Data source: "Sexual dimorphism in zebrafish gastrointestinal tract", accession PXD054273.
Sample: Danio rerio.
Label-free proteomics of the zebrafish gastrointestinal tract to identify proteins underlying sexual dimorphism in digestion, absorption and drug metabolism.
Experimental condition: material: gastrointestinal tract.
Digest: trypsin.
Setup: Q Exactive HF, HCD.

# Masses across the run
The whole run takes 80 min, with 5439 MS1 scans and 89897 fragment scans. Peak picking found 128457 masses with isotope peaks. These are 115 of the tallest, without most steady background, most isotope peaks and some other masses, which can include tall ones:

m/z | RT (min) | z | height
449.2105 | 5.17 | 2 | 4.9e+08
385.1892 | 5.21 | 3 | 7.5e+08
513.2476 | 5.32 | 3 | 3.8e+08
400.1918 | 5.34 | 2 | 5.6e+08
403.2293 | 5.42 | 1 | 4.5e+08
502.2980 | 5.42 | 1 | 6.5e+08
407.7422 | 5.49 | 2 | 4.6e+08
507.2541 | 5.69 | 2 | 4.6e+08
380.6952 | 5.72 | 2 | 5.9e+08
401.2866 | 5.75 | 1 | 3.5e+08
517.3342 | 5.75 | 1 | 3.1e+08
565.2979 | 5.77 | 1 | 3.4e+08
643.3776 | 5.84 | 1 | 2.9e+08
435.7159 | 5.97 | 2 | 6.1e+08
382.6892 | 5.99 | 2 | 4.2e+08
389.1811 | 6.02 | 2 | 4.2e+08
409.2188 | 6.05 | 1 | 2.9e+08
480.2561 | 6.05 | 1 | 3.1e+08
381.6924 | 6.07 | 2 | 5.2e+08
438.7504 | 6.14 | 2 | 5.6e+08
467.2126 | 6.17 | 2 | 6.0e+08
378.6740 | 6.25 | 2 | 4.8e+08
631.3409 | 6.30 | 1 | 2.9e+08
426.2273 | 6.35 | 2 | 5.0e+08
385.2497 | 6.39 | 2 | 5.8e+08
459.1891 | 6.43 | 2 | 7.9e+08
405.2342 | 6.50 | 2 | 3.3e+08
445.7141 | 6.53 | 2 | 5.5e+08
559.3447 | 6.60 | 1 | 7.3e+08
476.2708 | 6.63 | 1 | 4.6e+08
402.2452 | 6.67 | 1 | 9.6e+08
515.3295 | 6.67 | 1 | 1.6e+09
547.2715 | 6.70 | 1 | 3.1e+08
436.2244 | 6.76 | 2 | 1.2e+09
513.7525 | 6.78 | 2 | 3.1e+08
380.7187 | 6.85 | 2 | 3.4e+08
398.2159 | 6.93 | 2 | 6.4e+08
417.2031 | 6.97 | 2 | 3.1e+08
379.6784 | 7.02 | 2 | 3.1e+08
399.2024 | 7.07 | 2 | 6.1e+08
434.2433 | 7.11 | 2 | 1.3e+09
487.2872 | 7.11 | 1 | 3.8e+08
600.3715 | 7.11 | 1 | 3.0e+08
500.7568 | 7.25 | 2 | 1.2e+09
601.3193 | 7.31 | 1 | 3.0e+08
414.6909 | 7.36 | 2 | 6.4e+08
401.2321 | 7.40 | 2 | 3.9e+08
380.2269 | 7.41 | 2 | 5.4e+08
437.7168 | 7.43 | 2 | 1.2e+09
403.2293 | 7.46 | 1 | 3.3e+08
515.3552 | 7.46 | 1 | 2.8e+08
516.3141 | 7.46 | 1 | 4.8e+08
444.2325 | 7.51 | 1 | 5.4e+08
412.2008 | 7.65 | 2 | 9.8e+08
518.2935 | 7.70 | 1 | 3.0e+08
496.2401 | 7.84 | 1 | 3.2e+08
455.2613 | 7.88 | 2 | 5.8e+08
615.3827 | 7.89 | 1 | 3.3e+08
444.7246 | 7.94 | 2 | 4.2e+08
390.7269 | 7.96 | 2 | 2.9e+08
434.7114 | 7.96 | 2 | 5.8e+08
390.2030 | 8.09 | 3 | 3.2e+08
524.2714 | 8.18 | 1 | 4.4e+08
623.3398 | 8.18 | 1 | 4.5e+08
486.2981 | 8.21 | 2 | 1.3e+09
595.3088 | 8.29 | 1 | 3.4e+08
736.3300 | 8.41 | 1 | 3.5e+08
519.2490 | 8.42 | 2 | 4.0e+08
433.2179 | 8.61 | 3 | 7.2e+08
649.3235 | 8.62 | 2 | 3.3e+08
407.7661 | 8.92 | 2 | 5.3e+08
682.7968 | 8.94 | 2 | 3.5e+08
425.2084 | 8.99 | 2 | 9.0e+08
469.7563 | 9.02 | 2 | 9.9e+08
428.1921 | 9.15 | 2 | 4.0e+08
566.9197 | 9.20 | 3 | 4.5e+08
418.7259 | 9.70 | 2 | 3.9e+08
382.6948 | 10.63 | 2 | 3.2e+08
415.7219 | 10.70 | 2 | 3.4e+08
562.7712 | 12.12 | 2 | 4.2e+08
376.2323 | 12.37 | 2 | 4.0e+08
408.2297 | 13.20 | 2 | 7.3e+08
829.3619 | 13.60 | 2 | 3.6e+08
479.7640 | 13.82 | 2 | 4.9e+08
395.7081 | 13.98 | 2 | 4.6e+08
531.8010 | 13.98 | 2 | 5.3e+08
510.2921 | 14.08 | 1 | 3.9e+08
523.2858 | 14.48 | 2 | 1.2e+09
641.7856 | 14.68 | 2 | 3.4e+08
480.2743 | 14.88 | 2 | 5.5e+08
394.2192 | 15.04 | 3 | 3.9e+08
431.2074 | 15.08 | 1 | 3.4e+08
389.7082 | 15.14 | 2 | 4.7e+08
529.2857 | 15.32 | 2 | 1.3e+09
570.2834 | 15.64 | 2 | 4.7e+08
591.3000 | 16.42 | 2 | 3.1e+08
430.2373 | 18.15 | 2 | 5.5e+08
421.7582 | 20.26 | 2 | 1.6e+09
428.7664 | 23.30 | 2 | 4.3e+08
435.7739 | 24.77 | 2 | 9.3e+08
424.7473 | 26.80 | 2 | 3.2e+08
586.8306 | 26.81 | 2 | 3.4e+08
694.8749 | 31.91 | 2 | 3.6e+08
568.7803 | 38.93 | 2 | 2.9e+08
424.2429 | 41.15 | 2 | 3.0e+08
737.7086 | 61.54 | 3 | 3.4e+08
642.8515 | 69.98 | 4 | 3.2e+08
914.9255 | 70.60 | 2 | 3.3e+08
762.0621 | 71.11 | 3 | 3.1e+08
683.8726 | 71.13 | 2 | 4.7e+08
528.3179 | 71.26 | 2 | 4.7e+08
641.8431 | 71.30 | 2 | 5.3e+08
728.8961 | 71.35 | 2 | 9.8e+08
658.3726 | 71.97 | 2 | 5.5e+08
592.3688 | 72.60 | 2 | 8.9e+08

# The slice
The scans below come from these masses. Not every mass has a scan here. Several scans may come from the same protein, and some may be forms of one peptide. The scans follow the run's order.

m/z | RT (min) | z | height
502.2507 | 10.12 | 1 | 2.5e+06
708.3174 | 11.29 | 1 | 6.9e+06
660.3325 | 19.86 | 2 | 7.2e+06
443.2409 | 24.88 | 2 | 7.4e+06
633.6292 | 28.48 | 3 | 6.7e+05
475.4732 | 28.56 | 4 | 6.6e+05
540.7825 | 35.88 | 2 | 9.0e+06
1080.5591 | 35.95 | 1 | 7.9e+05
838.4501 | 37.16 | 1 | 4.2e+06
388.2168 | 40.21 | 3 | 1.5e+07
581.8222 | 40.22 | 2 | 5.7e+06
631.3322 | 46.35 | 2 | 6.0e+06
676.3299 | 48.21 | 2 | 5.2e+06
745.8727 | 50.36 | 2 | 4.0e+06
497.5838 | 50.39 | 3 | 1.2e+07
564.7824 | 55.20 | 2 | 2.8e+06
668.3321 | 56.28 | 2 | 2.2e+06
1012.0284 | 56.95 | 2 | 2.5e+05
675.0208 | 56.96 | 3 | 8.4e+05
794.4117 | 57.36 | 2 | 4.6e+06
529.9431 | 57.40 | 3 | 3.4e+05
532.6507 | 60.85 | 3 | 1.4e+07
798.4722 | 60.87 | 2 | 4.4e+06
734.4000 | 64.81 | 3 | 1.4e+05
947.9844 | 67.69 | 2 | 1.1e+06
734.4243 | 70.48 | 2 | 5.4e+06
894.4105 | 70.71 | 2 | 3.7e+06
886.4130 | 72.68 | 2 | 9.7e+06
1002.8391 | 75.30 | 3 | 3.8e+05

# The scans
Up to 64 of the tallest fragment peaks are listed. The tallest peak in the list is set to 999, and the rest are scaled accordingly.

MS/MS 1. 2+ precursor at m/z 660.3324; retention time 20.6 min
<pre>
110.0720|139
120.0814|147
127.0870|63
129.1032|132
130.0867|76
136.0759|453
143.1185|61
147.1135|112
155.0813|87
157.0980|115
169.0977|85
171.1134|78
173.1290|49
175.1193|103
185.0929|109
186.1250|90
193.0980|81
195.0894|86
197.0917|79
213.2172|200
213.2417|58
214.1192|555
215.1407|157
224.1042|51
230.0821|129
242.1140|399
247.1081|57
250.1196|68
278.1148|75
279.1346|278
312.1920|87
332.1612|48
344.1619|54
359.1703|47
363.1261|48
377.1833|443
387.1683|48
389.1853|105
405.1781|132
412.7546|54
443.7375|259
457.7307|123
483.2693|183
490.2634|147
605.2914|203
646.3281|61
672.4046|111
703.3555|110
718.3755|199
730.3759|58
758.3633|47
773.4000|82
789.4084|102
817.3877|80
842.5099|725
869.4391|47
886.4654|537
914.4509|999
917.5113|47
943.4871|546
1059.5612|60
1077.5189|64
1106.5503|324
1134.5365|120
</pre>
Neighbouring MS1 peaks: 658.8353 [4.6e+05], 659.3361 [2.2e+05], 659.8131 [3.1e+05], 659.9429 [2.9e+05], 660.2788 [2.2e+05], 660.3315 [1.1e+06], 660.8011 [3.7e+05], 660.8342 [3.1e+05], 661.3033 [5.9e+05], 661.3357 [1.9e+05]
Ions assigned: 147.1135: y1; 490.2634: y4; 605.2914: y5; 718.3755: y6; 789.4084: y7; 886.4654: y8; 443.7375: y8++; 943.4871: y9; 1106.5503: y10; 214.1192: b2; 377.1833: b3; 129.1032: y1-H2O; 130.0867: y1-NH3; 869.4391: y8-NH3; 197.0917: b2-NH3; 359.1703: b3-H2O; 186.1250: a2; 127.0870: int GP-CO; 155.0813: int GP; 169.0977: int PA; 250.1196: int NY-CO; 278.1148: int NY; 389.1853: int YGPA; 136.0759: imm(Y)
Suggested sequence: VNYGPALDSQQK [99%]
From: Beta-galactosidase (si:dkey-224e22.2, A2BIK1)
Probable second peptide in the scan: SPGYPGNYPPNR, charge 2, m/z 659.81; its peaks: 175.1193: y1; 185.0929: b2; 242.1140: b3; 405.1781: b4; 483.2693: y4; 646.3281: y5; 914.4509: y8; 1077.5189: y9; 1134.5365: y10

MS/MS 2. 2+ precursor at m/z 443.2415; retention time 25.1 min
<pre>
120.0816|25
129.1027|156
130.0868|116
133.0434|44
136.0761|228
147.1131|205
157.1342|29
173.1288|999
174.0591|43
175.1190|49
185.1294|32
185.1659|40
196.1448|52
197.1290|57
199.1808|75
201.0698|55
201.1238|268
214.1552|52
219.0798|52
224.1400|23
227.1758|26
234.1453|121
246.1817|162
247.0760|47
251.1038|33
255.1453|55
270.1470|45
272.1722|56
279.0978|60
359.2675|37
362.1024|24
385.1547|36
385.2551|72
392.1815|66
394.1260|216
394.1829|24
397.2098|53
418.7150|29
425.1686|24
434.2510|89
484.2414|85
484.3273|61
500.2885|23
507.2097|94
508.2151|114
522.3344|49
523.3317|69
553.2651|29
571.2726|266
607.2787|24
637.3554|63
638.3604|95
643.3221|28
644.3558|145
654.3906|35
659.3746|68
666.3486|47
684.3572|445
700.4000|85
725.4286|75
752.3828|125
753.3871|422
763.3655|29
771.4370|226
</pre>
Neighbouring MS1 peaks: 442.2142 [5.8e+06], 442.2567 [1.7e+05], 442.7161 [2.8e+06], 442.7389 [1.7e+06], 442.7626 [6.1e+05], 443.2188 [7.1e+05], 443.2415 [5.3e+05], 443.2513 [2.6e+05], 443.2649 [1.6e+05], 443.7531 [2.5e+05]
Ions assigned: 147.1131: y1; 234.1453: y2; 397.2098: y3; 484.2414: y4; 571.2726: y5; 684.3572: y6; 201.1238: b2; 129.1027: y1-H2O; 130.0868: y1-NH3; 553.2651: y5-H2O; 666.3486: y6-H2O; 173.1288: a2; 199.1808: int LL-CO; 227.1758: int LL; 251.1038: int SY; 425.1686: int SSYS; 136.0761: imm(Y)
Suggested sequence: SLLSSYSK picked at isotope +1 [99%]
From: Beta-galactosidase (si:dkey-224e22.2, A2BIK1)

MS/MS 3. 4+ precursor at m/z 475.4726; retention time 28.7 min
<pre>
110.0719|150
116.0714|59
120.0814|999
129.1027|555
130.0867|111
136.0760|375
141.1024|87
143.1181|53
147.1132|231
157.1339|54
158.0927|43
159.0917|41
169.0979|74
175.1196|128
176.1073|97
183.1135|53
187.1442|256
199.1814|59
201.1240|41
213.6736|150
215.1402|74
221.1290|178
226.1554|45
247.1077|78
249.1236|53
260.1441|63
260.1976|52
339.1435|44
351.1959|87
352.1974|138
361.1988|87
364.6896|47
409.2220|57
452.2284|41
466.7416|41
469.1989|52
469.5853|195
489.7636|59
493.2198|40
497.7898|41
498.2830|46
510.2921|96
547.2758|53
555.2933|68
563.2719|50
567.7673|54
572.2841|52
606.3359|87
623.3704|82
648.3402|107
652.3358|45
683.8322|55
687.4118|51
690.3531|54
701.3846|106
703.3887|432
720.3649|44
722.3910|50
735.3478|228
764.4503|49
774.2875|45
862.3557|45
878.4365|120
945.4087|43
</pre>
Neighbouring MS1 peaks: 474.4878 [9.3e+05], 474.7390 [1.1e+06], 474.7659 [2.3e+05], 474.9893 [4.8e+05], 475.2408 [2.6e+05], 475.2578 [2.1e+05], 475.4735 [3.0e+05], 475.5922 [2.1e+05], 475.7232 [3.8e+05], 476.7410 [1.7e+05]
Ions assigned: 175.1196: y1; 606.3359: y5; 703.3887: y6; 352.1974: y6++; 489.7636: y8++; 547.2758: y9++; 683.8322: y11++; 249.1236: b2; 158.0927: y1-NH3; 221.1290: a2; 110.0719: imm(H); 120.0814: imm(F)
Suggested sequence: FTM[+15.9949]HC[+57.0215]LDM[+15.9949]KPGFINR [99%]
From: Beta-galactosidase (si:dkey-224e22.2, A2BIK1)

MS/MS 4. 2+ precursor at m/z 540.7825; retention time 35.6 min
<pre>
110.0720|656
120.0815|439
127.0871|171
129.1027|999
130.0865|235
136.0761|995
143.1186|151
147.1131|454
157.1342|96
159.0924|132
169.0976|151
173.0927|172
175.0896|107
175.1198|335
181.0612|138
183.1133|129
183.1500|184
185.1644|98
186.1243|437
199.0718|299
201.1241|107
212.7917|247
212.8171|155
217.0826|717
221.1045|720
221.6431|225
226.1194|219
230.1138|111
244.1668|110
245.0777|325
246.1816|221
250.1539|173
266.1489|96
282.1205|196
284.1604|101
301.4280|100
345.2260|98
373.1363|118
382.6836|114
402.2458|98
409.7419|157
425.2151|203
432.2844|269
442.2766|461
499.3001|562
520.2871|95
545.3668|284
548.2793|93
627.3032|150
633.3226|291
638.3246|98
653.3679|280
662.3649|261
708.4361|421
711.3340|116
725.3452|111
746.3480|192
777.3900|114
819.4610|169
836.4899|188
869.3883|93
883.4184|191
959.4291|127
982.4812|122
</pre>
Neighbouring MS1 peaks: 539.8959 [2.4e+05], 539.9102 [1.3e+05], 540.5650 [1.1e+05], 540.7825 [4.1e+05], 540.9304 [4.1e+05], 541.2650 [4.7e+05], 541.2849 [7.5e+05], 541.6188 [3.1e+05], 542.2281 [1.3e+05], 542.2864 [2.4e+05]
Ions assigned: 147.1131: y1; 246.1816: y2; 432.2844: y4; 545.3668: y5; 708.4361: y6; 836.4899: y7; 245.0777: b2; 373.1363: b3; 129.1027: y1-H2O; 130.0865: y1-NH3; 819.4610: y7-NH3; 409.7419: y7-H2O++; 217.0826: a2; 136.0761: imm(Y)
Suggested sequence: DEQYLSVVK [99%]
From: Beta-galactosidase (si:dkey-224e22.2, A2BIK1)

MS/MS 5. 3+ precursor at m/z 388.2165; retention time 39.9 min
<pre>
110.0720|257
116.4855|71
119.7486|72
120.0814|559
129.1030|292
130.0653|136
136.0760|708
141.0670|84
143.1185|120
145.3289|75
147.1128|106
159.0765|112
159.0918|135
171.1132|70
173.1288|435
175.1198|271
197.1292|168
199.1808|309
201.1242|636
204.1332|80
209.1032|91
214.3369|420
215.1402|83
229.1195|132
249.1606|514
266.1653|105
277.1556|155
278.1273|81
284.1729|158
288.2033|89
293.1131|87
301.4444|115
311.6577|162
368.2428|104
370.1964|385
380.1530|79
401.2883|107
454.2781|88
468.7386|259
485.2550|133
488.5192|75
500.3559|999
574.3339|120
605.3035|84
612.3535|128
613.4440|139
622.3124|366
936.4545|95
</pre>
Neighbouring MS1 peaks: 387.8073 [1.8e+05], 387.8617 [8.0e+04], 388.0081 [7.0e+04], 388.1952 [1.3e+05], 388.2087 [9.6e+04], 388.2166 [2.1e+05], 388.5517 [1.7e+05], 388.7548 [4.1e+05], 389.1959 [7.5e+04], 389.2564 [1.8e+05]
Ions assigned: 175.1198: y1; 485.2550: y3; 622.3124: y4; 311.6577: y4++; 936.4545: y8; 468.7386: y8++; 199.1808: a2; 110.0720: imm(H); 120.0814: imm(F); 136.0760: imm(Y)
Suggested sequence: ILGGSIHYFR [75%]; ILGGSLHYFR [15%]
From: Beta-galactosidase (si:dkey-224e22.2, A2BIK1)

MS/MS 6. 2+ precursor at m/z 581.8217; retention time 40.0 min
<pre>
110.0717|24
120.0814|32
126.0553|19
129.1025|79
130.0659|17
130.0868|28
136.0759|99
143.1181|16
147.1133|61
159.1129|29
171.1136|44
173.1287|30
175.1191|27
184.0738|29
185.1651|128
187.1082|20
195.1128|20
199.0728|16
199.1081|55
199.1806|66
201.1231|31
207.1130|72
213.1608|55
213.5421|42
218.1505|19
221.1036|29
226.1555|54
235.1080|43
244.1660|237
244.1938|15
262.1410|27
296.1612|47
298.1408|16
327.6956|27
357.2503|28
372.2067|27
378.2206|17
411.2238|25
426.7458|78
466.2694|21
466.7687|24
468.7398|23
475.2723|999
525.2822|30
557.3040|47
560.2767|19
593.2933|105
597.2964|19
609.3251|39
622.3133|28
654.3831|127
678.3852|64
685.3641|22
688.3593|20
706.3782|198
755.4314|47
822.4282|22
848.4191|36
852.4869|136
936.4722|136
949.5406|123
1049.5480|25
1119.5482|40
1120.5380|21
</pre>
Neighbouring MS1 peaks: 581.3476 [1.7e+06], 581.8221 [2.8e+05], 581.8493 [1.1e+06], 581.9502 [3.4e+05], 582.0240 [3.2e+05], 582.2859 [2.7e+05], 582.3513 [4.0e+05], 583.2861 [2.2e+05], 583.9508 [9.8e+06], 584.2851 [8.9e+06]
Ions assigned: 175.1191: y1; 622.3133: y4; 822.4282: y6; 936.4722: y8; 468.7398: y8++; 1049.5480: y9; 525.2822: y9++; 199.1806: a2; 110.0717: imm(H); 120.0814: imm(F); 136.0759: imm(Y)
Suggested sequence: ILGGSIHYFR [75%]; ILGGSLHYFR [15%]
From: Beta-galactosidase (si:dkey-224e22.2, A2BIK1)

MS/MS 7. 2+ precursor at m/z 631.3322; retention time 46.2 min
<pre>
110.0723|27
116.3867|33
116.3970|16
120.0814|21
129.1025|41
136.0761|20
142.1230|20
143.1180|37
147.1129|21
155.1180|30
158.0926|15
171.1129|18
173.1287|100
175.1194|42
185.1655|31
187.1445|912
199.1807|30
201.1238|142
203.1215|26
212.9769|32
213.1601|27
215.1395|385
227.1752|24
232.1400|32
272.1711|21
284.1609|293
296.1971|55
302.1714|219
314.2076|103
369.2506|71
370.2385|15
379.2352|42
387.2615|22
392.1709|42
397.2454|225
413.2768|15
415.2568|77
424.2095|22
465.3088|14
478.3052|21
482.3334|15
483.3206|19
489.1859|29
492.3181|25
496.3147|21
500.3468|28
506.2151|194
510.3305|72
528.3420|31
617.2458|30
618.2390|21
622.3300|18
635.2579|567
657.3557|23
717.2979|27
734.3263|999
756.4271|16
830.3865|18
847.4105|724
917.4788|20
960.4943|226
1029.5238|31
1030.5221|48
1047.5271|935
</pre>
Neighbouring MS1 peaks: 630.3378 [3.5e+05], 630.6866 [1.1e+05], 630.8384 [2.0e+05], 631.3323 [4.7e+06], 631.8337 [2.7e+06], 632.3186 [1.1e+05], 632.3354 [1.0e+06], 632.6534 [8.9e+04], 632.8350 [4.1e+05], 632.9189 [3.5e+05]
Ions assigned: 175.1194: y1; 232.1400: y2; 392.1709: y3; 506.2151: y4; 635.2579: y5; 734.3263: y6; 847.4105: y7; 424.2095: y7++; 960.4943: y8; 1047.5271: y9; 215.1395: b2; 302.1714: b3; 415.2568: b4; 528.3420: b5; 1030.5221: b9; 158.0926: y1-NH3; 489.1859: y4-NH3; 617.2458: y5-H2O; 717.2979: y6-NH3; 830.3865: y7-NH3; 1029.5238: y9-H2O; 284.1609: b3-H2O; 397.2454: b4-H2O; 510.3305: b5-H2O; 187.1445: a2; 387.2615: a4; 500.3468: a5; 622.3300: precursor-H2O++; 173.1287: int LS-CO; 185.1655: int LV-CO; 199.1807: int LL-CO; 201.1238: int LS; 213.1601: int LV; 227.1752: int LL; 296.1971: int LSL-H2O; 314.2076: int LSL; 413.2768: int SLLV
Suggested sequence: TLSLLVENC[+57.0215]GR [99%]
From: Beta-galactosidase (si:dkey-224e22.2, A2BIK1)

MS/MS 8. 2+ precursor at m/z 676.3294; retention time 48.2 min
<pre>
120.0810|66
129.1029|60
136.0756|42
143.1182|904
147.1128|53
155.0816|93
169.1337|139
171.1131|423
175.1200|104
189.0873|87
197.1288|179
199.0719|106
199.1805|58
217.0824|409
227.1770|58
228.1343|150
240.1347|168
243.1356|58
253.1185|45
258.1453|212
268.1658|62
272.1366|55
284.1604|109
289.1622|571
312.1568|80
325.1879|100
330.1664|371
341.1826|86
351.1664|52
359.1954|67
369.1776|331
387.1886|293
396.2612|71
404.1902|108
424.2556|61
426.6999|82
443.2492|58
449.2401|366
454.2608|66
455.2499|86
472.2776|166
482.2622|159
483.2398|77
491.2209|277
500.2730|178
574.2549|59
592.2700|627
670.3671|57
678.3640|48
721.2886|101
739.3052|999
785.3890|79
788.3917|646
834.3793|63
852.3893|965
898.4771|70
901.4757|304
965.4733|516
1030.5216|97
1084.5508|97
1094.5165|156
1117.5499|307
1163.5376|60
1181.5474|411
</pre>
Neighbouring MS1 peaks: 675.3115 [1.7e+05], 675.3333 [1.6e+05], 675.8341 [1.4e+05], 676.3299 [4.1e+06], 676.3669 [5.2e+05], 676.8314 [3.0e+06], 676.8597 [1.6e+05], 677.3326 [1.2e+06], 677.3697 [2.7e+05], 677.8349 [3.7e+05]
Ions assigned: 175.1200: y1; 289.1622: y2; 404.1902: y3; 491.2209: y4; 592.2700: y5; 739.3052: y6; 852.3893: y7; 426.6999: y7++; 965.4733: y8; 483.2398: y8++; 1094.5165: y9; 1181.5474: y10; 171.1131: b2; 258.1453: b3; 387.1886: b4; 500.2730: b5; 272.1366: y2-NH3; 574.2549: y5-H2O; 721.2886: y6-H2O; 788.3917: y7-CH4SO; 834.3793: y7-H2O; 901.4757: y8-CH4SO; 1030.5216: y9-CH4SO; 1117.5499: y10-CH4SO; 1163.5376: y10-H2O; 240.1347: b3-H2O; 369.1776: b4-H2O; 482.2622: b5-H2O; 143.1182: a2; 359.1954: a4; 472.2776: a5; 189.0873: int TS; 199.0719: int SE-H2O; 199.1805: int LL-CO; 217.0824: int SE; 227.1770: int LL; 243.1356: int EL; 312.1568: int ISE-H2O; 330.1664: int ISE; 443.2492: int ISEL
Suggested sequence: GISELLM[+15.9949]TSDNR [99%]
From: Beta-galactosidase (si:dkey-224e22.2, A2BIK1)

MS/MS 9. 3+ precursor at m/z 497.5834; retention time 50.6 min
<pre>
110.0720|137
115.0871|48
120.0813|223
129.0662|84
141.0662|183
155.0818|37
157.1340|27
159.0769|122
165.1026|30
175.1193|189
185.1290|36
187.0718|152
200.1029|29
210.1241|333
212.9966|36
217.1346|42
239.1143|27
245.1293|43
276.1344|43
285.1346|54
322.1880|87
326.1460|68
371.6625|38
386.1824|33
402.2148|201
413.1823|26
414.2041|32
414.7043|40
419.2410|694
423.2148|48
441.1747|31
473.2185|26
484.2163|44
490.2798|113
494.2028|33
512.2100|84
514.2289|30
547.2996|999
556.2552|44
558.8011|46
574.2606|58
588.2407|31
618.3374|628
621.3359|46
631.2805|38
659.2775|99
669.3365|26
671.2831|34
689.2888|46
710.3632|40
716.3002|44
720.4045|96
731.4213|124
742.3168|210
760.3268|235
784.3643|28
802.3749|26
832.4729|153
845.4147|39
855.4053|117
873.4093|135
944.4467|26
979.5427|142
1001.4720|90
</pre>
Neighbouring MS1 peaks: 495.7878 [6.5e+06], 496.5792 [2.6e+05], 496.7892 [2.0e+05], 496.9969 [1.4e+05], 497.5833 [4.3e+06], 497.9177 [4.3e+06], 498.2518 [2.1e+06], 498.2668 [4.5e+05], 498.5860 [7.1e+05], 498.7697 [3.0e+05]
Ions assigned: 175.1193: y1; 322.1880: y2; 419.2410: y3; 210.1241: y3++; 490.2798: y4; 547.2996: y5; 618.3374: y6; 731.4213: y7; 832.4729: y8; 979.5427: y9; 558.8011: y10++; 187.0718: b2; 512.2100: b5; 659.2775: b6; 760.3268: b7; 873.4093: b8; 944.4467: b9; 1001.4720: b10; 402.2148: y3-NH3; 494.2028: b5-H2O; 742.3168: b7-H2O; 371.6625: b7-H2O++; 855.4053: b8-H2O; 159.0769: a2; 484.2163: a5; 631.2805: a6; 845.4147: a8; 129.0662: int AG; 157.1340: int LA-CO; 185.1290: int LA; 200.1029: int AGA; 217.1346: int PF-CO; 239.1143: int TH; 245.1293: int PF; 285.1346: int HF; 326.1460: int STH; 386.1824: int THF; 441.1747: int DSTH; 473.2185: int STHF; 110.0720: imm(H); 120.0813: imm(F)
Suggested sequence: ADSTHFTLAGAPFR [99%]
From: Beta-galactosidase (si:dkey-224e22.2, A2BIK1)

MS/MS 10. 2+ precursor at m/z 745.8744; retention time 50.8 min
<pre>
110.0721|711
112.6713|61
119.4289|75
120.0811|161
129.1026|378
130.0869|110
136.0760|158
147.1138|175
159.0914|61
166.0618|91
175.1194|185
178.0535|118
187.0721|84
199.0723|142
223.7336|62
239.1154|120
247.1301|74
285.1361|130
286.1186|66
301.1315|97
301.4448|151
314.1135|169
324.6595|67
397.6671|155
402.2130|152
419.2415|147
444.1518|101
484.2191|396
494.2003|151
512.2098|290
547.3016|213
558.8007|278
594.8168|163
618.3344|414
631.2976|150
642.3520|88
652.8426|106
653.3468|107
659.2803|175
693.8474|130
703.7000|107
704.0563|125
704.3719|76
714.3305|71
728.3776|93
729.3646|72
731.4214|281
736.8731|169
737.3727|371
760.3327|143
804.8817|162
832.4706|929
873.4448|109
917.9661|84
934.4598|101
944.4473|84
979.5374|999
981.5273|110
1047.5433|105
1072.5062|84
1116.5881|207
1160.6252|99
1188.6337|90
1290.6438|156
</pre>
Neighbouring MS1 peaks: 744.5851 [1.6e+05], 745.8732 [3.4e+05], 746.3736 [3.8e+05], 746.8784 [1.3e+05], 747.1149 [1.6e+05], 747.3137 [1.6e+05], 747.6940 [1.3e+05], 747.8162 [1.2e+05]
Same neutral mass as scan 9, in a different charge state and at about the same time. Shared peaks include that scan's y1, y3, y5, y6, y7, y8, y9 and y10++.
Ions assigned: 175.1194: y1; 419.2415: y3; 547.3016: y5; 618.3344: y6; 731.4214: y7; 832.4706: y8; 979.5374: y9; 1116.5881: y10; 558.8007: y10++; 652.8426: y12++; 187.0721: b2; 512.2098: b5; 659.2803: b6; 760.3327: b7; 944.4473: b9; 1072.5062: b11; 402.2130: y3-NH3; 494.2003: b5-H2O; 484.2191: a5; 736.8731: precursor-H2O++; 239.1154: int TH; 285.1361: int HF; 110.0721: imm(H); 120.0811: imm(F); 653.3468: y12++ isotope
Suggested sequence: ADSTHFTLAGAPFR [99%]
From: Beta-galactosidase (si:dkey-224e22.2, A2BIK1)

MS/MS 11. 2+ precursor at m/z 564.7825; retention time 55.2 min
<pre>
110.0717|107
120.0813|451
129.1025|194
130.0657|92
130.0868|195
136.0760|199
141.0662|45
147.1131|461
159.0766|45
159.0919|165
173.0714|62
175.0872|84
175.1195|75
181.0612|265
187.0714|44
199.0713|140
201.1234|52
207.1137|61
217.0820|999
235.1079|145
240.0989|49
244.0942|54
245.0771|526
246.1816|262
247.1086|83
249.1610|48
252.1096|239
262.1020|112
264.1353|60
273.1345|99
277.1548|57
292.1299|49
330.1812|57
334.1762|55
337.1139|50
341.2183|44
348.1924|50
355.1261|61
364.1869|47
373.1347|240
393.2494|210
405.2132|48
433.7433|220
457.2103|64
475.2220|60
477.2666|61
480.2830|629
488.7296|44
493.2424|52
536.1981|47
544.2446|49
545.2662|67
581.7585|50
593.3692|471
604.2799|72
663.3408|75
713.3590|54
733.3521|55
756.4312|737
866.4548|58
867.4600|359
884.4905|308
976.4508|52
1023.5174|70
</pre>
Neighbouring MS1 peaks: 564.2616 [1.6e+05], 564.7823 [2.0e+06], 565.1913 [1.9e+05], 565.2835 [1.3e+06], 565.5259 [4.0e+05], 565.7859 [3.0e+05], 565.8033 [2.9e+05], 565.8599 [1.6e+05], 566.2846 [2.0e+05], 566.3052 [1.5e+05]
Ions assigned: 147.1131: y1; 246.1816: y2; 393.2494: y3; 480.2830: y4; 593.3692: y5; 756.4312: y6; 884.4905: y7; 245.0771: b2; 373.1347: b3; 536.1981: b4; 129.1025: y1-H2O; 130.0868: y1-NH3; 867.4600: y7-NH3; 433.7433: y7-H2O++; 355.1261: b3-H2O; 217.0820: a2; 201.1234: int LS; 207.1137: int SF-CO; 235.1079: int SF; 249.1610: int YL-CO; 264.1353: int QY-CO; 277.1548: int YL; 292.1299: int QY; 330.1812: int LSF-H2O; 334.1762: int SFV; 348.1924: int LSF; 364.1869: int YLS; 405.2132: int QYL; 120.0813: imm(F); 136.0760: imm(Y)
Suggested sequence: DEQYLSFVK [99%]
From: a variant or close relative of Beta-galactosidase (si:dkey-224e22.2, A2BIK1)

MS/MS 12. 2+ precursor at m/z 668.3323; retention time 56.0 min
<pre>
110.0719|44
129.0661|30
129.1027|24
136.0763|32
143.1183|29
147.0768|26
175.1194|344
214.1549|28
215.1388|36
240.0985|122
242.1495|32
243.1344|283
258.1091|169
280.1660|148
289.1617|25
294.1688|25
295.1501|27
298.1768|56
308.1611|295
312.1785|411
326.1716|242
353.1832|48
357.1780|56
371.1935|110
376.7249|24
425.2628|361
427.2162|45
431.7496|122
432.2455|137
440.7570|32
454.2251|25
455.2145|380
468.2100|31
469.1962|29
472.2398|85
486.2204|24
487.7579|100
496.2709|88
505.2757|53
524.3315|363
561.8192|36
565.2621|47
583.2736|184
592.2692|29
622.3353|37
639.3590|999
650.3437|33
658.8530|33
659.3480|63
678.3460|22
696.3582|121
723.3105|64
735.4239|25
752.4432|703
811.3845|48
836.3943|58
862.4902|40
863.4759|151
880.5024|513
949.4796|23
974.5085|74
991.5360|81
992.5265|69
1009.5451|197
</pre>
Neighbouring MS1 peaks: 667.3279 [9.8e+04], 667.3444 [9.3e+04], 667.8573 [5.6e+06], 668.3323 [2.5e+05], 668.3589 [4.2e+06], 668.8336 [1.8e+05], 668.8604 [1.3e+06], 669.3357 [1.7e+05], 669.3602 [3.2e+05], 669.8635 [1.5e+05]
Relative to scan 8, this peptide measures about 15.99 Da lighter. Shared peaks include scan 8's y1, y2 and y5. Moved by the same mass: scan 8's y6 to 723.3105, y7 to 836.3943, y8 to 949.4796.
Ions assigned: 175.1194: y1; 289.1617: y2; 592.2692: y5; 723.3105: y6; 836.3943: y7; 949.4796: y8; 143.1183: a2
Suggested sequence: GISELLMTSDNR [90%]
From: Beta-galactosidase (si:dkey-224e22.2, A2BIK1)

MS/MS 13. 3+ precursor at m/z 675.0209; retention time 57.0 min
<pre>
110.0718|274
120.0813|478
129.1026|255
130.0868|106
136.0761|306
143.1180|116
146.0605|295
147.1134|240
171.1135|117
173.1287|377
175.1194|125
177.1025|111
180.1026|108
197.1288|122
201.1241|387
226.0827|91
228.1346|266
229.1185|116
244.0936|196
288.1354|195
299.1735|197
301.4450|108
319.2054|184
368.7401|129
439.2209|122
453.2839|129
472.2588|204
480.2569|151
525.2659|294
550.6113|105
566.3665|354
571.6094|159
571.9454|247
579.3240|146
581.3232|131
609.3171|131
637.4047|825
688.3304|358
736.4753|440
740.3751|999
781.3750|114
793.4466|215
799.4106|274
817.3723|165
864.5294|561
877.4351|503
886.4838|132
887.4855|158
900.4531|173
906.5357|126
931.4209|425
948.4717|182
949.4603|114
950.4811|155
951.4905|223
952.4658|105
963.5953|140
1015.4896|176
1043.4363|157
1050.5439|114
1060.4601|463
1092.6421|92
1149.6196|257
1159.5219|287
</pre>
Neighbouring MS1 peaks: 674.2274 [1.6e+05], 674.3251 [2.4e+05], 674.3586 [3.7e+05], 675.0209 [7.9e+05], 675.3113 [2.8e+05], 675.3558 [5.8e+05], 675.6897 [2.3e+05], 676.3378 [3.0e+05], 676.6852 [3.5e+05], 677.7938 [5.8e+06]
Ions assigned: 147.1134: y1; 525.2659: y5; 688.3304: y6; 817.3723: y7; 931.4209: y8; 1060.4601: y9; 1159.5219: y10; 453.2839: b5; 566.3665: b6; 637.4047: b7; 319.2054: b7++; 736.4753: b8; 368.7401: b8++; 864.5294: b9; 963.5953: b10; 1092.6421: b11; 129.1026: y1-H2O; 130.0868: y1-NH3; 201.1241: y2-NH3; 1043.4363: y9-NH3; 143.1180: int AV-CO; 171.1135: int AV; 226.0827: int EN-H2O; 228.1346: int VQ; 229.1185: int VE; 244.0936: int EN; 299.1735: int AVQ; 136.0761: imm(Y)
Suggested sequence: KGGPIIAVQVENEYGSYAK [99%]
From: Beta-galactosidase (si:dkey-224e22.2, A2BIK1)

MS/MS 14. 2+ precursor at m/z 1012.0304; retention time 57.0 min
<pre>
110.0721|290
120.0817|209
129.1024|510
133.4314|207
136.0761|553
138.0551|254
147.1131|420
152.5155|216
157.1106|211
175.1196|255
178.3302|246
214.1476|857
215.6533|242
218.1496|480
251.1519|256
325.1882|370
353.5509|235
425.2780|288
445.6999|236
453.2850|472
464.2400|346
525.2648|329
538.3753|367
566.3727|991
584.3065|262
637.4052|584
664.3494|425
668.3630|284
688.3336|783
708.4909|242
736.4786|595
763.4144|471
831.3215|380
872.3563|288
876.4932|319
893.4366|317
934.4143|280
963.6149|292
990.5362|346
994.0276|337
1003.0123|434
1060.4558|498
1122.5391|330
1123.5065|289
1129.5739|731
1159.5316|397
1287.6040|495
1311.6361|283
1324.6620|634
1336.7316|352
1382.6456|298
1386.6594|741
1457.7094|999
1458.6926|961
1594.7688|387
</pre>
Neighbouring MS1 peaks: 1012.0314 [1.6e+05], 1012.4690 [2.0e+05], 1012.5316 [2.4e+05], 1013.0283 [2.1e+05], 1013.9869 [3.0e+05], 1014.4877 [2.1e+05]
The same neutral mass as scan 13, in a different charge state and at about the same time. Recurring here: scan 13's b7, b8, b10, y1, y5, y6, y9 and y10.
Ions assigned: 147.1131: y1; 218.1496: y2; 525.2648: y5; 688.3336: y6; 1060.4558: y9; 1159.5316: y10; 1287.6040: y11; 1386.6594: y12; 1457.7094: y13; 453.2850: b5; 566.3727: b6; 637.4052: b7; 736.4786: b8; 963.6149: b10; 668.3630: b13++; 129.1024: y1-H2O; 538.3753: a6; 1003.0123: precursor-H2O++; 325.1882: int GGPI; 136.0761: imm(Y)
Suggested sequence: KGGPIIAVQVENEYGSYAK [99%]
From: Beta-galactosidase (si:dkey-224e22.2, A2BIK1)

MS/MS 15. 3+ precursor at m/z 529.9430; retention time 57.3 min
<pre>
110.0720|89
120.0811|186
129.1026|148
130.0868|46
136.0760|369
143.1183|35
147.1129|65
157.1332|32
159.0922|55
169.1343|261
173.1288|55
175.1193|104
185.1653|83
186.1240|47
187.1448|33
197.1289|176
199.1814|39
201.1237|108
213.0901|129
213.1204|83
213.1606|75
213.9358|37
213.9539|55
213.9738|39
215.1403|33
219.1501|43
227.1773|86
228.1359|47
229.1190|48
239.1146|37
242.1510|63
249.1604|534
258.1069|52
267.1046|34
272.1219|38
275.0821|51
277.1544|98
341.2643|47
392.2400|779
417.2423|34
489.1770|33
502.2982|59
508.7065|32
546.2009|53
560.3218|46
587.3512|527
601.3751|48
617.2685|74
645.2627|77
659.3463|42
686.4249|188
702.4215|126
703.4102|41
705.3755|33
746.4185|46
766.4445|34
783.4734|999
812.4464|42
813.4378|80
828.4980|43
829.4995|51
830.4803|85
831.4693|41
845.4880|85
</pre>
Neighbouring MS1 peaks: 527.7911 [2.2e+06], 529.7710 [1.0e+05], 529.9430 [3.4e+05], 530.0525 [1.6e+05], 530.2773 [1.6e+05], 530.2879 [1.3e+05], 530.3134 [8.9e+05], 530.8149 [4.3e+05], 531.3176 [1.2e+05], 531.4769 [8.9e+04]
Ions assigned: 147.1129: y1; 502.2982: y4; 601.3751: y5; 702.4215: y6; 830.4803: y7; 275.0821: b3; 489.1770: b5; 546.2009: b6; 645.2627: b7; 129.1026: y1-H2O; 130.0868: y1-NH3; 812.4464: y7-H2O; 813.4378: y7-NH3
Suggested sequence: C[+57.0215]GGVDGVLQTVNLQK [90%]
From: Beta-galactosidase (si:dkey-224e22.2, A2BIK1)

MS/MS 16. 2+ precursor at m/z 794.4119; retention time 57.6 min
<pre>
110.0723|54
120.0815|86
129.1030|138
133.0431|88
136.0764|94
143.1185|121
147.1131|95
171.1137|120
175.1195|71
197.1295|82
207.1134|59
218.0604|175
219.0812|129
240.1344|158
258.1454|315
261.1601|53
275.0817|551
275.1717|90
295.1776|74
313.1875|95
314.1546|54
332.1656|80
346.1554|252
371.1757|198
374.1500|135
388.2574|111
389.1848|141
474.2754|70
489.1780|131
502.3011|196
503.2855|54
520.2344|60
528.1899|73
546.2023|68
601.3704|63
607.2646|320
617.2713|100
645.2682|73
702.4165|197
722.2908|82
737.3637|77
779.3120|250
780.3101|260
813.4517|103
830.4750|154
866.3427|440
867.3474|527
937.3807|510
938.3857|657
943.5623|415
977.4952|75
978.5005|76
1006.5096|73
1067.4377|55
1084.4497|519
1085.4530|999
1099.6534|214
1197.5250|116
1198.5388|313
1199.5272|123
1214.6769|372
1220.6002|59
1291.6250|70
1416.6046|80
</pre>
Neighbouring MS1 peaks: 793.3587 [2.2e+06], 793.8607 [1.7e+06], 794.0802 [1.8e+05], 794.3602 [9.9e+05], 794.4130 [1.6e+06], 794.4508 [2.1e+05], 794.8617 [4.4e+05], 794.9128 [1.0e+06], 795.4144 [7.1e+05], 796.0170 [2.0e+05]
Same neutral mass as scan 15, in a different charge state and at about the same time. The peaks in common include scan 15's b5, b6, b7, y1, y4, y5, y6 and y7.
Ions assigned: 147.1131: y1; 275.1717: y2; 388.2574: y3; 502.3011: y4; 601.3704: y5; 702.4165: y6; 830.4750: y7; 943.5623: y8; 1099.6534: y10; 1214.6769: y11; 218.0604: b2; 275.0817: b3; 374.1500: b4; 489.1780: b5; 546.2023: b6; 645.2682: b7; 129.1030: y1-H2O; 258.1454: y2-NH3; 813.4517: y7-NH3; 528.1899: b6-H2O; 133.0431: a1; 346.1554: a4; 617.2713: a7
Suggested sequence: C[+57.0215]GGVDGVLQTVNLQK [99%]
From: Beta-galactosidase (si:dkey-224e22.2, A2BIK1)

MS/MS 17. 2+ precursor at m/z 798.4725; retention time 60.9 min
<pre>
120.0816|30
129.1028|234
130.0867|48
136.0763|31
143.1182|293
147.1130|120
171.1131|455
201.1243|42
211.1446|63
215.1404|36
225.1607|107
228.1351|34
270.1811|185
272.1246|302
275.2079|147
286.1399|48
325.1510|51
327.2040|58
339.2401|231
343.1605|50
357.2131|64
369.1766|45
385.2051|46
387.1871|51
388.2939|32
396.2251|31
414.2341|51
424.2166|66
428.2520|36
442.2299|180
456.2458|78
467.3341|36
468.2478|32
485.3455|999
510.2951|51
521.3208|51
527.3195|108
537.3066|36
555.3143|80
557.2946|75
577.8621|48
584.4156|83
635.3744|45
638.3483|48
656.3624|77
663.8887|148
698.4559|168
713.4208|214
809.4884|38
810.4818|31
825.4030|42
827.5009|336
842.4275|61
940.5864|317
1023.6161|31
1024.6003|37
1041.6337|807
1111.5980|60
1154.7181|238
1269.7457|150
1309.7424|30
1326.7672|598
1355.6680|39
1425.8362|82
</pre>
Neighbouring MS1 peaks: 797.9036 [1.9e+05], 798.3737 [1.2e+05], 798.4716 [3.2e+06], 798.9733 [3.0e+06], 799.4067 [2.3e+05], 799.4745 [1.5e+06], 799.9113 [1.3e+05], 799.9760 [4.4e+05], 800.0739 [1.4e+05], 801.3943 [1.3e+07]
Ions assigned: 147.1130: y1; 275.2079: y2; 388.2939: y3; 485.3455: y4; 584.4156: y5; 698.4559: y6; 827.5009: y7; 940.5864: y8; 1041.6337: y9; 521.3208: y9++; 1154.7181: y10; 577.8621: y10++; 1269.7457: y11; 635.3744: y11++; 1326.7672: y12; 663.8887: y12++; 1425.8362: y13; 713.4208: y13++; 171.1131: b2; 270.1811: b3; 327.2040: b4; 442.2299: b5; 555.3143: b6; 656.3624: b7; 1111.5980: b11; 129.1028: y1-H2O; 130.0867: y1-NH3; 467.3341: y4-H2O; 809.4884: y7-H2O; 1023.6161: y9-H2O; 1024.6003: y9-NH3; 1309.7424: y12-NH3; 424.2166: b5-H2O; 537.3066: b6-H2O; 638.3483: b7-H2O; 143.1182: a2; 414.2341: a5; 527.3195: a6; 211.1446: int PL; 215.1404: int IT; 272.1246: int VGD; 286.1399: int GDI; 325.1510: int ENV-H2O; 339.2401: int PLK; 343.1605: int ENV; 387.1871: int GDIT; 456.2458: int LENV
Suggested sequence: GLVGDITLENVPLKK [99%]
From: Beta-galactosidase (si:dkey-224e22.2, A2BIK1)

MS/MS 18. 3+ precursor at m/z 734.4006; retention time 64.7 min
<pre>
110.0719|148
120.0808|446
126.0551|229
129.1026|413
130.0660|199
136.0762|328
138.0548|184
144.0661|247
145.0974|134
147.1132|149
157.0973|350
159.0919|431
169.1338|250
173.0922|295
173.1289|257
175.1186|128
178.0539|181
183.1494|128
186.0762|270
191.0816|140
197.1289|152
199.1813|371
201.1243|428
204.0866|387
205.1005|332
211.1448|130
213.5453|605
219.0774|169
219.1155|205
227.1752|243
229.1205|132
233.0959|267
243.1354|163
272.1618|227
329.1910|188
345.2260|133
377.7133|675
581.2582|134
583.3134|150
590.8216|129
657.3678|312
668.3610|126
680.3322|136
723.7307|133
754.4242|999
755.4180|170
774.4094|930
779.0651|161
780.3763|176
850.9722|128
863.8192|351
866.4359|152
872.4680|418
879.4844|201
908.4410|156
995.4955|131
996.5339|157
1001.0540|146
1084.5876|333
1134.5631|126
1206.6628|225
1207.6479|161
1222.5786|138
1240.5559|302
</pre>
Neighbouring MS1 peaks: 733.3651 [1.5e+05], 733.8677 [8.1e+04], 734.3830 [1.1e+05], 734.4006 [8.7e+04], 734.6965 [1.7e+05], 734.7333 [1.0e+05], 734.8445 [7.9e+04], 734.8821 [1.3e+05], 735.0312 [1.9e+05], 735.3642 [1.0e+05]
Ions assigned: 175.1186: y1; 657.3678: y6; 329.1910: y6++; 754.4242: y7; 377.7133: y7++; 996.5339: y9; 1206.6628: y11; 668.3610: y12++; 1001.0540: y18++; 201.1243: b2; 995.4955: b9; 866.4359: y8-NH3; 173.1289: a2; 136.0762: imm(Y)
Suggested sequence: SLLSSYSKEPILEPPAVQSR [75%]; something else [25%]
From: Beta-galactosidase (si:dkey-224e22.2, A2BIK1), if the peptide is right

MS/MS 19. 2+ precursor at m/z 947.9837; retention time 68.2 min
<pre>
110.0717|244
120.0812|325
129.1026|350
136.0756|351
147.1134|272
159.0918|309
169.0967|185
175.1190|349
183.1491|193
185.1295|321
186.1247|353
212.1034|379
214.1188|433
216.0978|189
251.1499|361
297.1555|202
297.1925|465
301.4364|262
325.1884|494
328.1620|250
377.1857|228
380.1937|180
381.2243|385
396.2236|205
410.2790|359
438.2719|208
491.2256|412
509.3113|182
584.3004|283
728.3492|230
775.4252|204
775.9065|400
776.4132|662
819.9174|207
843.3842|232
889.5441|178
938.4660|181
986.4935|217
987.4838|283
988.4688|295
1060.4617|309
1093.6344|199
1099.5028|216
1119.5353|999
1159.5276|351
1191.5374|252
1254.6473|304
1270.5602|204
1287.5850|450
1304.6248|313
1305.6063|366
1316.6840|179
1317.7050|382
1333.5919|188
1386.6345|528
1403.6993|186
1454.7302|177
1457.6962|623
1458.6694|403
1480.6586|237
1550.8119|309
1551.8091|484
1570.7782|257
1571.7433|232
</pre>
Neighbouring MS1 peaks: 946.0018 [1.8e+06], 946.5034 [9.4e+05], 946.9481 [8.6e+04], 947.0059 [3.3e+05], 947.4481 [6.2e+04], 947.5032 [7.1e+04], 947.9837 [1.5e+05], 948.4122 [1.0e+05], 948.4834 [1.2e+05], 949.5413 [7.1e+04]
Against scan 13, the neutral mass is about 128.09 Da lighter. Recurring here: that scan's y1, y9 and y10. Shifted by that mass: that scan's b5 to 325.1884 (b4 here), b6 to 438.2719 (b5 here), b7 to 509.3113 (b6 here).
Ions assigned: 147.1134: y1; 1060.4617: y9; 1159.5276: y10; 1287.5850: y11; 1457.6962: y13; 1570.7782: y14; 212.1034: b3; 325.1884: b4; 438.2719: b5; 509.3113: b6; 129.1026: y1-H2O; 1270.5602: y11-NH3; 297.1925: a4; 410.2790: a5; 136.0756: imm(Y)
Suggested sequence: GGPIIAVQVENEYGSYAK [90%]
From: Beta-galactosidase (si:dkey-224e22.2, A2BIK1)

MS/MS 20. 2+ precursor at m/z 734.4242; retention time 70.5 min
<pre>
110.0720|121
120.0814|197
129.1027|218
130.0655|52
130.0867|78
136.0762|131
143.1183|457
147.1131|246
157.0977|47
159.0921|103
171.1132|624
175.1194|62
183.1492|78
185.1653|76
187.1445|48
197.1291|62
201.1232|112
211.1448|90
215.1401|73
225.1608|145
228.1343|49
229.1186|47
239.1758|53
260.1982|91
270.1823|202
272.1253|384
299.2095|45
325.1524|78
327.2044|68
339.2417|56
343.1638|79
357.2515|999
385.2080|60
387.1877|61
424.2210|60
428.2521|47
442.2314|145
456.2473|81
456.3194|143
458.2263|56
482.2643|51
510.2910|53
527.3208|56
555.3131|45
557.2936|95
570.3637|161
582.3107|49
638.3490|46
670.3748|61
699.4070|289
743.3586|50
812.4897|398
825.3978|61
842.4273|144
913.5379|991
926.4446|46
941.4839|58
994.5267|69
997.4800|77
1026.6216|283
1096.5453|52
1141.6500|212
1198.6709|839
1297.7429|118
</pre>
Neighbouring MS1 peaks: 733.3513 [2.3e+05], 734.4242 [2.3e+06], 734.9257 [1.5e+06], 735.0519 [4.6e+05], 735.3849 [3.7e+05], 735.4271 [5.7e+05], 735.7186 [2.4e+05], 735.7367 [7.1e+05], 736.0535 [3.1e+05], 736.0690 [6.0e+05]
Compared with scan 17, this peptide measures about 128.10 Da lighter. The peaks in common include scan 17's b2, b3, b4, b5, b6 and y1. Moved by the same mass: that scan's y3 to 260.1982 (y2 here), y4 to 357.2515 (y3 here), y5 to 456.3194 (y4 here), y6 to 570.3637 (y5 here), y7 to 699.4070 (y6 here).
Ions assigned: 147.1131: y1; 260.1982: y2; 357.2515: y3; 456.3194: y4; 570.3637: y5; 699.4070: y6; 812.4897: y7; 913.5379: y8; 1026.6216: y9; 1141.6500: y10; 1198.6709: y11; 1297.7429: y12; 171.1132: b2; 270.1823: b3; 327.2044: b4; 442.2314: b5; 555.3131: b6; 129.1027: y1-H2O; 130.0867: y1-NH3; 339.2417: y3-H2O; 424.2210: b5-H2O; 638.3490: b7-H2O; 994.5267: b10-H2O; 143.1183: a2; 299.2095: a4; 527.3208: a6; 157.0977: int VG; 183.1492: int PL-CO; 187.1445: int IT-CO; 197.1291: int VP; 201.1232: int DI-CO; 211.1448: int PL; 215.1401: int IT; 229.1186: int DI; 272.1253: int VGD; 325.1524: int ENV-H2O; 343.1638: int ENV; 385.2080: int LVGD; 387.1877: int GDIT; 456.2473: int LENV; 458.2263: int TLEN
Suggested sequence: GLVGDITLENVPLK [99%]
From: Beta-galactosidase (si:dkey-224e22.2, A2BIK1)

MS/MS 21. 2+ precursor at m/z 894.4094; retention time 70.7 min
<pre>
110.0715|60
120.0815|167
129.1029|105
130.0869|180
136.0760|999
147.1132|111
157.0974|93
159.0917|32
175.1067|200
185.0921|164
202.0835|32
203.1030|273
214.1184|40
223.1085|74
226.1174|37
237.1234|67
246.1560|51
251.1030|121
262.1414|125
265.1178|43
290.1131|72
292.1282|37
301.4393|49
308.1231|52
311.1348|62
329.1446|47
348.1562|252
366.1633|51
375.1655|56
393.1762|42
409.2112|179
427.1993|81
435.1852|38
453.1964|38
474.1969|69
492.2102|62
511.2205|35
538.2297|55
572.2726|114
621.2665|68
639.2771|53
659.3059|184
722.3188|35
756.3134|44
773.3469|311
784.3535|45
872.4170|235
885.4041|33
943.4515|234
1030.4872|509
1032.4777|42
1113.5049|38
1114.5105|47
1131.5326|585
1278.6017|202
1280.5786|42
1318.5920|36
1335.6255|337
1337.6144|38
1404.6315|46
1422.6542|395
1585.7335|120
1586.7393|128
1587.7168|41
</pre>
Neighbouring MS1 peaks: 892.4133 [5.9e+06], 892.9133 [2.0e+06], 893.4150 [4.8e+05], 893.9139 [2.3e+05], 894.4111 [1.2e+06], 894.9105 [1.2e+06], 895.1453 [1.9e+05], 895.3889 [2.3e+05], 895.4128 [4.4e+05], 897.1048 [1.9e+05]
Ions assigned: 147.1132: y1; 262.1414: y2; 409.2112: y3; 572.2726: y4; 659.3059: y5; 773.3469: y6; 872.4170: y7; 943.4515: y8; 1030.4872: y9; 1131.5326: y10; 1278.6017: y11; 1335.6255: y12; 1422.6542: y13; 1585.7335: y14; 203.1030: b2; 366.1633: b3; 453.1964: b4; 129.1029: y1-H2O; 130.0869: y1-NH3; 1114.5105: y10-NH3; 1318.5920: y12-NH3; 784.3535: y14-H2O++; 185.0921: b2-H2O; 348.1562: b3-H2O; 435.1852: b4-H2O; 492.2102: b5-H2O; 639.2771: b6-H2O; 175.1067: a2; 885.4041: precursor-H2O++; 202.0835: int NS; 214.1184: int VN; 223.1085: int YS-CO; 237.1234: int TY-CO; 251.1030: int YS; 265.1178: int TY; 290.1131: int YSG-H2O; 292.1282: int SGF; 308.1231: int YSG; 393.1762: int SGFT; 120.0815: imm(F); 136.0760: imm(Y); 1586.7393: y14 isotope
Suggested sequence: TTYSGFTSAVNSYFDK [99%]
From: a variant or close relative of Beta-galactosidase (si:dkey-224e22.2, A2BIK1)

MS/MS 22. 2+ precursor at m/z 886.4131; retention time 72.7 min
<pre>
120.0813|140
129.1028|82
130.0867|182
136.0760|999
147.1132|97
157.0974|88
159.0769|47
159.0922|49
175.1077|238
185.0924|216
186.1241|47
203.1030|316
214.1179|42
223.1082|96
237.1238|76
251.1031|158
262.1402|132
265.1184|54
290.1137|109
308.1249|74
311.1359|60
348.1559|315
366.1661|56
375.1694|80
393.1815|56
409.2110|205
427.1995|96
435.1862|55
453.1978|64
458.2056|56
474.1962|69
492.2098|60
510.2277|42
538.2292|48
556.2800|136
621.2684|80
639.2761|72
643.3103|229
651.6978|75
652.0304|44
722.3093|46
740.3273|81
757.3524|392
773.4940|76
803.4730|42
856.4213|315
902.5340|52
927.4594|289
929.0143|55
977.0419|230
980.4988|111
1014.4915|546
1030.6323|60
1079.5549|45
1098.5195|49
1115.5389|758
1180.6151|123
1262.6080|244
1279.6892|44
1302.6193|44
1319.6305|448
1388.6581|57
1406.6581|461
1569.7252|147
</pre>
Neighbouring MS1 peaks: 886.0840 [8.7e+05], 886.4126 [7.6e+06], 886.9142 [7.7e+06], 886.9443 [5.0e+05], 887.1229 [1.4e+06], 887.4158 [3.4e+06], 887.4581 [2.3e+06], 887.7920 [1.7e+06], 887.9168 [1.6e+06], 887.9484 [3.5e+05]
Ions assigned: 147.1132: y1; 262.1402: y2; 409.2110: y3; 556.2800: y4; 643.3103: y5; 757.3524: y6; 856.4213: y7; 927.4594: y8; 1014.4915: y9; 1115.5389: y10; 1262.6080: y11; 1319.6305: y12; 1406.6581: y13; 1569.7252: y14; 203.1030: b2; 366.1661: b3; 453.1978: b4; 129.1028: y1-H2O; 130.0867: y1-NH3; 1098.5195: y10-NH3; 1388.6581: y13-H2O; 185.0924: b2-H2O; 348.1559: b3-H2O; 435.1862: b4-H2O; 492.2098: b5-H2O; 639.2761: b6-H2O; 740.3273: b7-H2O; 175.1077: a2; 159.0769: int SA; 186.1241: int VN-CO; 214.1179: int VN; 223.1082: int YS-CO; 237.1238: int TY-CO; 251.1031: int YS; 265.1184: int TY; 290.1137: int YSG-H2O; 308.1249: int YSG; 120.0813: imm(F); 136.0760: imm(Y)
Suggested sequence: TTYSGFTSAVNSFFDK [99%]
From: Beta-galactosidase (si:dkey-224e22.2, A2BIK1)

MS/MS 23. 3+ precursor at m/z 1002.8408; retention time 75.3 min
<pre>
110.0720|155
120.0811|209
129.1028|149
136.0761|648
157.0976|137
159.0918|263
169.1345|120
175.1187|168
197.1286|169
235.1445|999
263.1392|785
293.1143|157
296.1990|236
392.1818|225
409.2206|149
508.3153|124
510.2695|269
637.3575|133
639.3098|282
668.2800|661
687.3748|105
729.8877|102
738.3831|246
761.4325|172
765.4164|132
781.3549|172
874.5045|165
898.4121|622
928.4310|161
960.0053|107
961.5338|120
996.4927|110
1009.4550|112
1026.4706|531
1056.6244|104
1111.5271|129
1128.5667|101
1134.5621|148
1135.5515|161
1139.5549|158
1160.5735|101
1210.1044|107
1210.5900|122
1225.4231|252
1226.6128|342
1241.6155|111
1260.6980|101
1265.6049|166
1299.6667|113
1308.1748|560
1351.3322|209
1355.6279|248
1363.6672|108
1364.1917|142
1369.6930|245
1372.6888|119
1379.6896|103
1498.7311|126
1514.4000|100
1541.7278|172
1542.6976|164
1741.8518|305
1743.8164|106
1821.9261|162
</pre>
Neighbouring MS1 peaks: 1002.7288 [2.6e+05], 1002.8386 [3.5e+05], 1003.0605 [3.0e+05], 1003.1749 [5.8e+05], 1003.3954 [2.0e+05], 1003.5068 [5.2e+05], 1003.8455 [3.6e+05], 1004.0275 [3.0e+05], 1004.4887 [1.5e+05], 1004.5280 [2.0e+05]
Ions assigned: 175.1187: y1; 409.2206: y3; 510.2695: y4; 639.3098: y5; 738.3831: y6; 898.4121: y7; 1026.4706: y8; 1139.5549: y9; 1355.6279: y11; 1541.7278: y12; 1741.8518: y14; 996.4927: y16++; 1160.5735: y19++; 1210.1044: y20++; 1308.1748: y22++; 1372.6888: y23++; 263.1392: b2; 392.1818: b3; 687.3748: b6; 1299.6667: b22++; 1009.4550: y8-NH3; 1363.6672: y23-H2O++; 1364.1917: y23-NH3++; 235.1445: a2; 169.1345: int PV-CO; 197.1286: int PV; 293.1143: int YE; 296.1990: int PVV; 110.0720: imm(H); 120.0811: imm(F); 136.0761: imm(Y); 159.0918: imm(W)
Suggested sequence: VYEPVVVTQHISLWESLQC[+57.0215]VETSFR [99%]
From: Beta-galactosidase (si:dkey-224e22.2, A2BIK1)

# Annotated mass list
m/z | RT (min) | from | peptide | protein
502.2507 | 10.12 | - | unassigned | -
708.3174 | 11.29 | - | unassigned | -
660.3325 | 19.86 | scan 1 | VNYGPALDSQQK | si:dkey-224e22.2
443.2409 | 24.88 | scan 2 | SLLSSYSK picked at isotope +1 | si:dkey-224e22.2
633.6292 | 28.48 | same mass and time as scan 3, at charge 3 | FTM[+15.9949]HC[+57.0215]LDM[+15.9949]KPGFINR | si:dkey-224e22.2
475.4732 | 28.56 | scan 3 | FTM[+15.9949]HC[+57.0215]LDM[+15.9949]KPGFINR | si:dkey-224e22.2
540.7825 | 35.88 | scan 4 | DEQYLSVVK | si:dkey-224e22.2
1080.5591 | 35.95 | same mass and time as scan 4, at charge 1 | DEQYLSVVK | si:dkey-224e22.2
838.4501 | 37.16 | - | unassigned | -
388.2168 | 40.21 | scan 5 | ILGGSIHYFR (I or L uncertain) | si:dkey-224e22.2
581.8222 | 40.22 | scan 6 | ILGGSIHYFR (I or L uncertain) | si:dkey-224e22.2
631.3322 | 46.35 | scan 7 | TLSLLVENC[+57.0215]GR | si:dkey-224e22.2
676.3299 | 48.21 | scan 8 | GISELLM[+15.9949]TSDNR | si:dkey-224e22.2
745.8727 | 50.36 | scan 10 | ADSTHFTLAGAPFR | si:dkey-224e22.2
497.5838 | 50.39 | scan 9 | ADSTHFTLAGAPFR | si:dkey-224e22.2
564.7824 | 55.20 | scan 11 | DEQYLSFVK | a variant or close relative of si:dkey-224e22.2
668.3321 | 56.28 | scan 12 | GISELLMTSDNR | si:dkey-224e22.2
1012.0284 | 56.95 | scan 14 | KGGPIIAVQVENEYGSYAK | si:dkey-224e22.2
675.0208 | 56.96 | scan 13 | KGGPIIAVQVENEYGSYAK | si:dkey-224e22.2
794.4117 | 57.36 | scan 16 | C[+57.0215]GGVDGVLQTVNLQK | si:dkey-224e22.2
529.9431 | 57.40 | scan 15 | C[+57.0215]GGVDGVLQTVNLQK | si:dkey-224e22.2
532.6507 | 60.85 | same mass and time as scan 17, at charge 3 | GLVGDITLENVPLKK | si:dkey-224e22.2
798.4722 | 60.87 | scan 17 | GLVGDITLENVPLKK | si:dkey-224e22.2
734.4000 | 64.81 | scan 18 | SLLSSYSKEPILEPPAVQSR (uncertain) | si:dkey-224e22.2, if the peptide is right
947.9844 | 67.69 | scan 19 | GGPIIAVQVENEYGSYAK | si:dkey-224e22.2
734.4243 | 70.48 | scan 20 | GLVGDITLENVPLK | si:dkey-224e22.2
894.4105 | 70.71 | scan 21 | TTYSGFTSAVNSYFDK | a variant or close relative of si:dkey-224e22.2
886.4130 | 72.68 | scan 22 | TTYSGFTSAVNSFFDK | si:dkey-224e22.2
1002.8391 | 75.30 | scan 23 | VYEPVVVTQHISLWESLQC[+57.0215]VETSFR | si:dkey-224e22.2

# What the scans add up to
- Scans 1, 2, 3, 4, 5, 6, 7, 8, 9, 10, 11, 12, 13, 14, 15, 16, 17, 19, 20, 21, 22 and 23: 17 peptides of Beta-galactosidase (si:dkey-224e22.2, A2BIK1) or of its close relatives. Scan 18 may belong here too.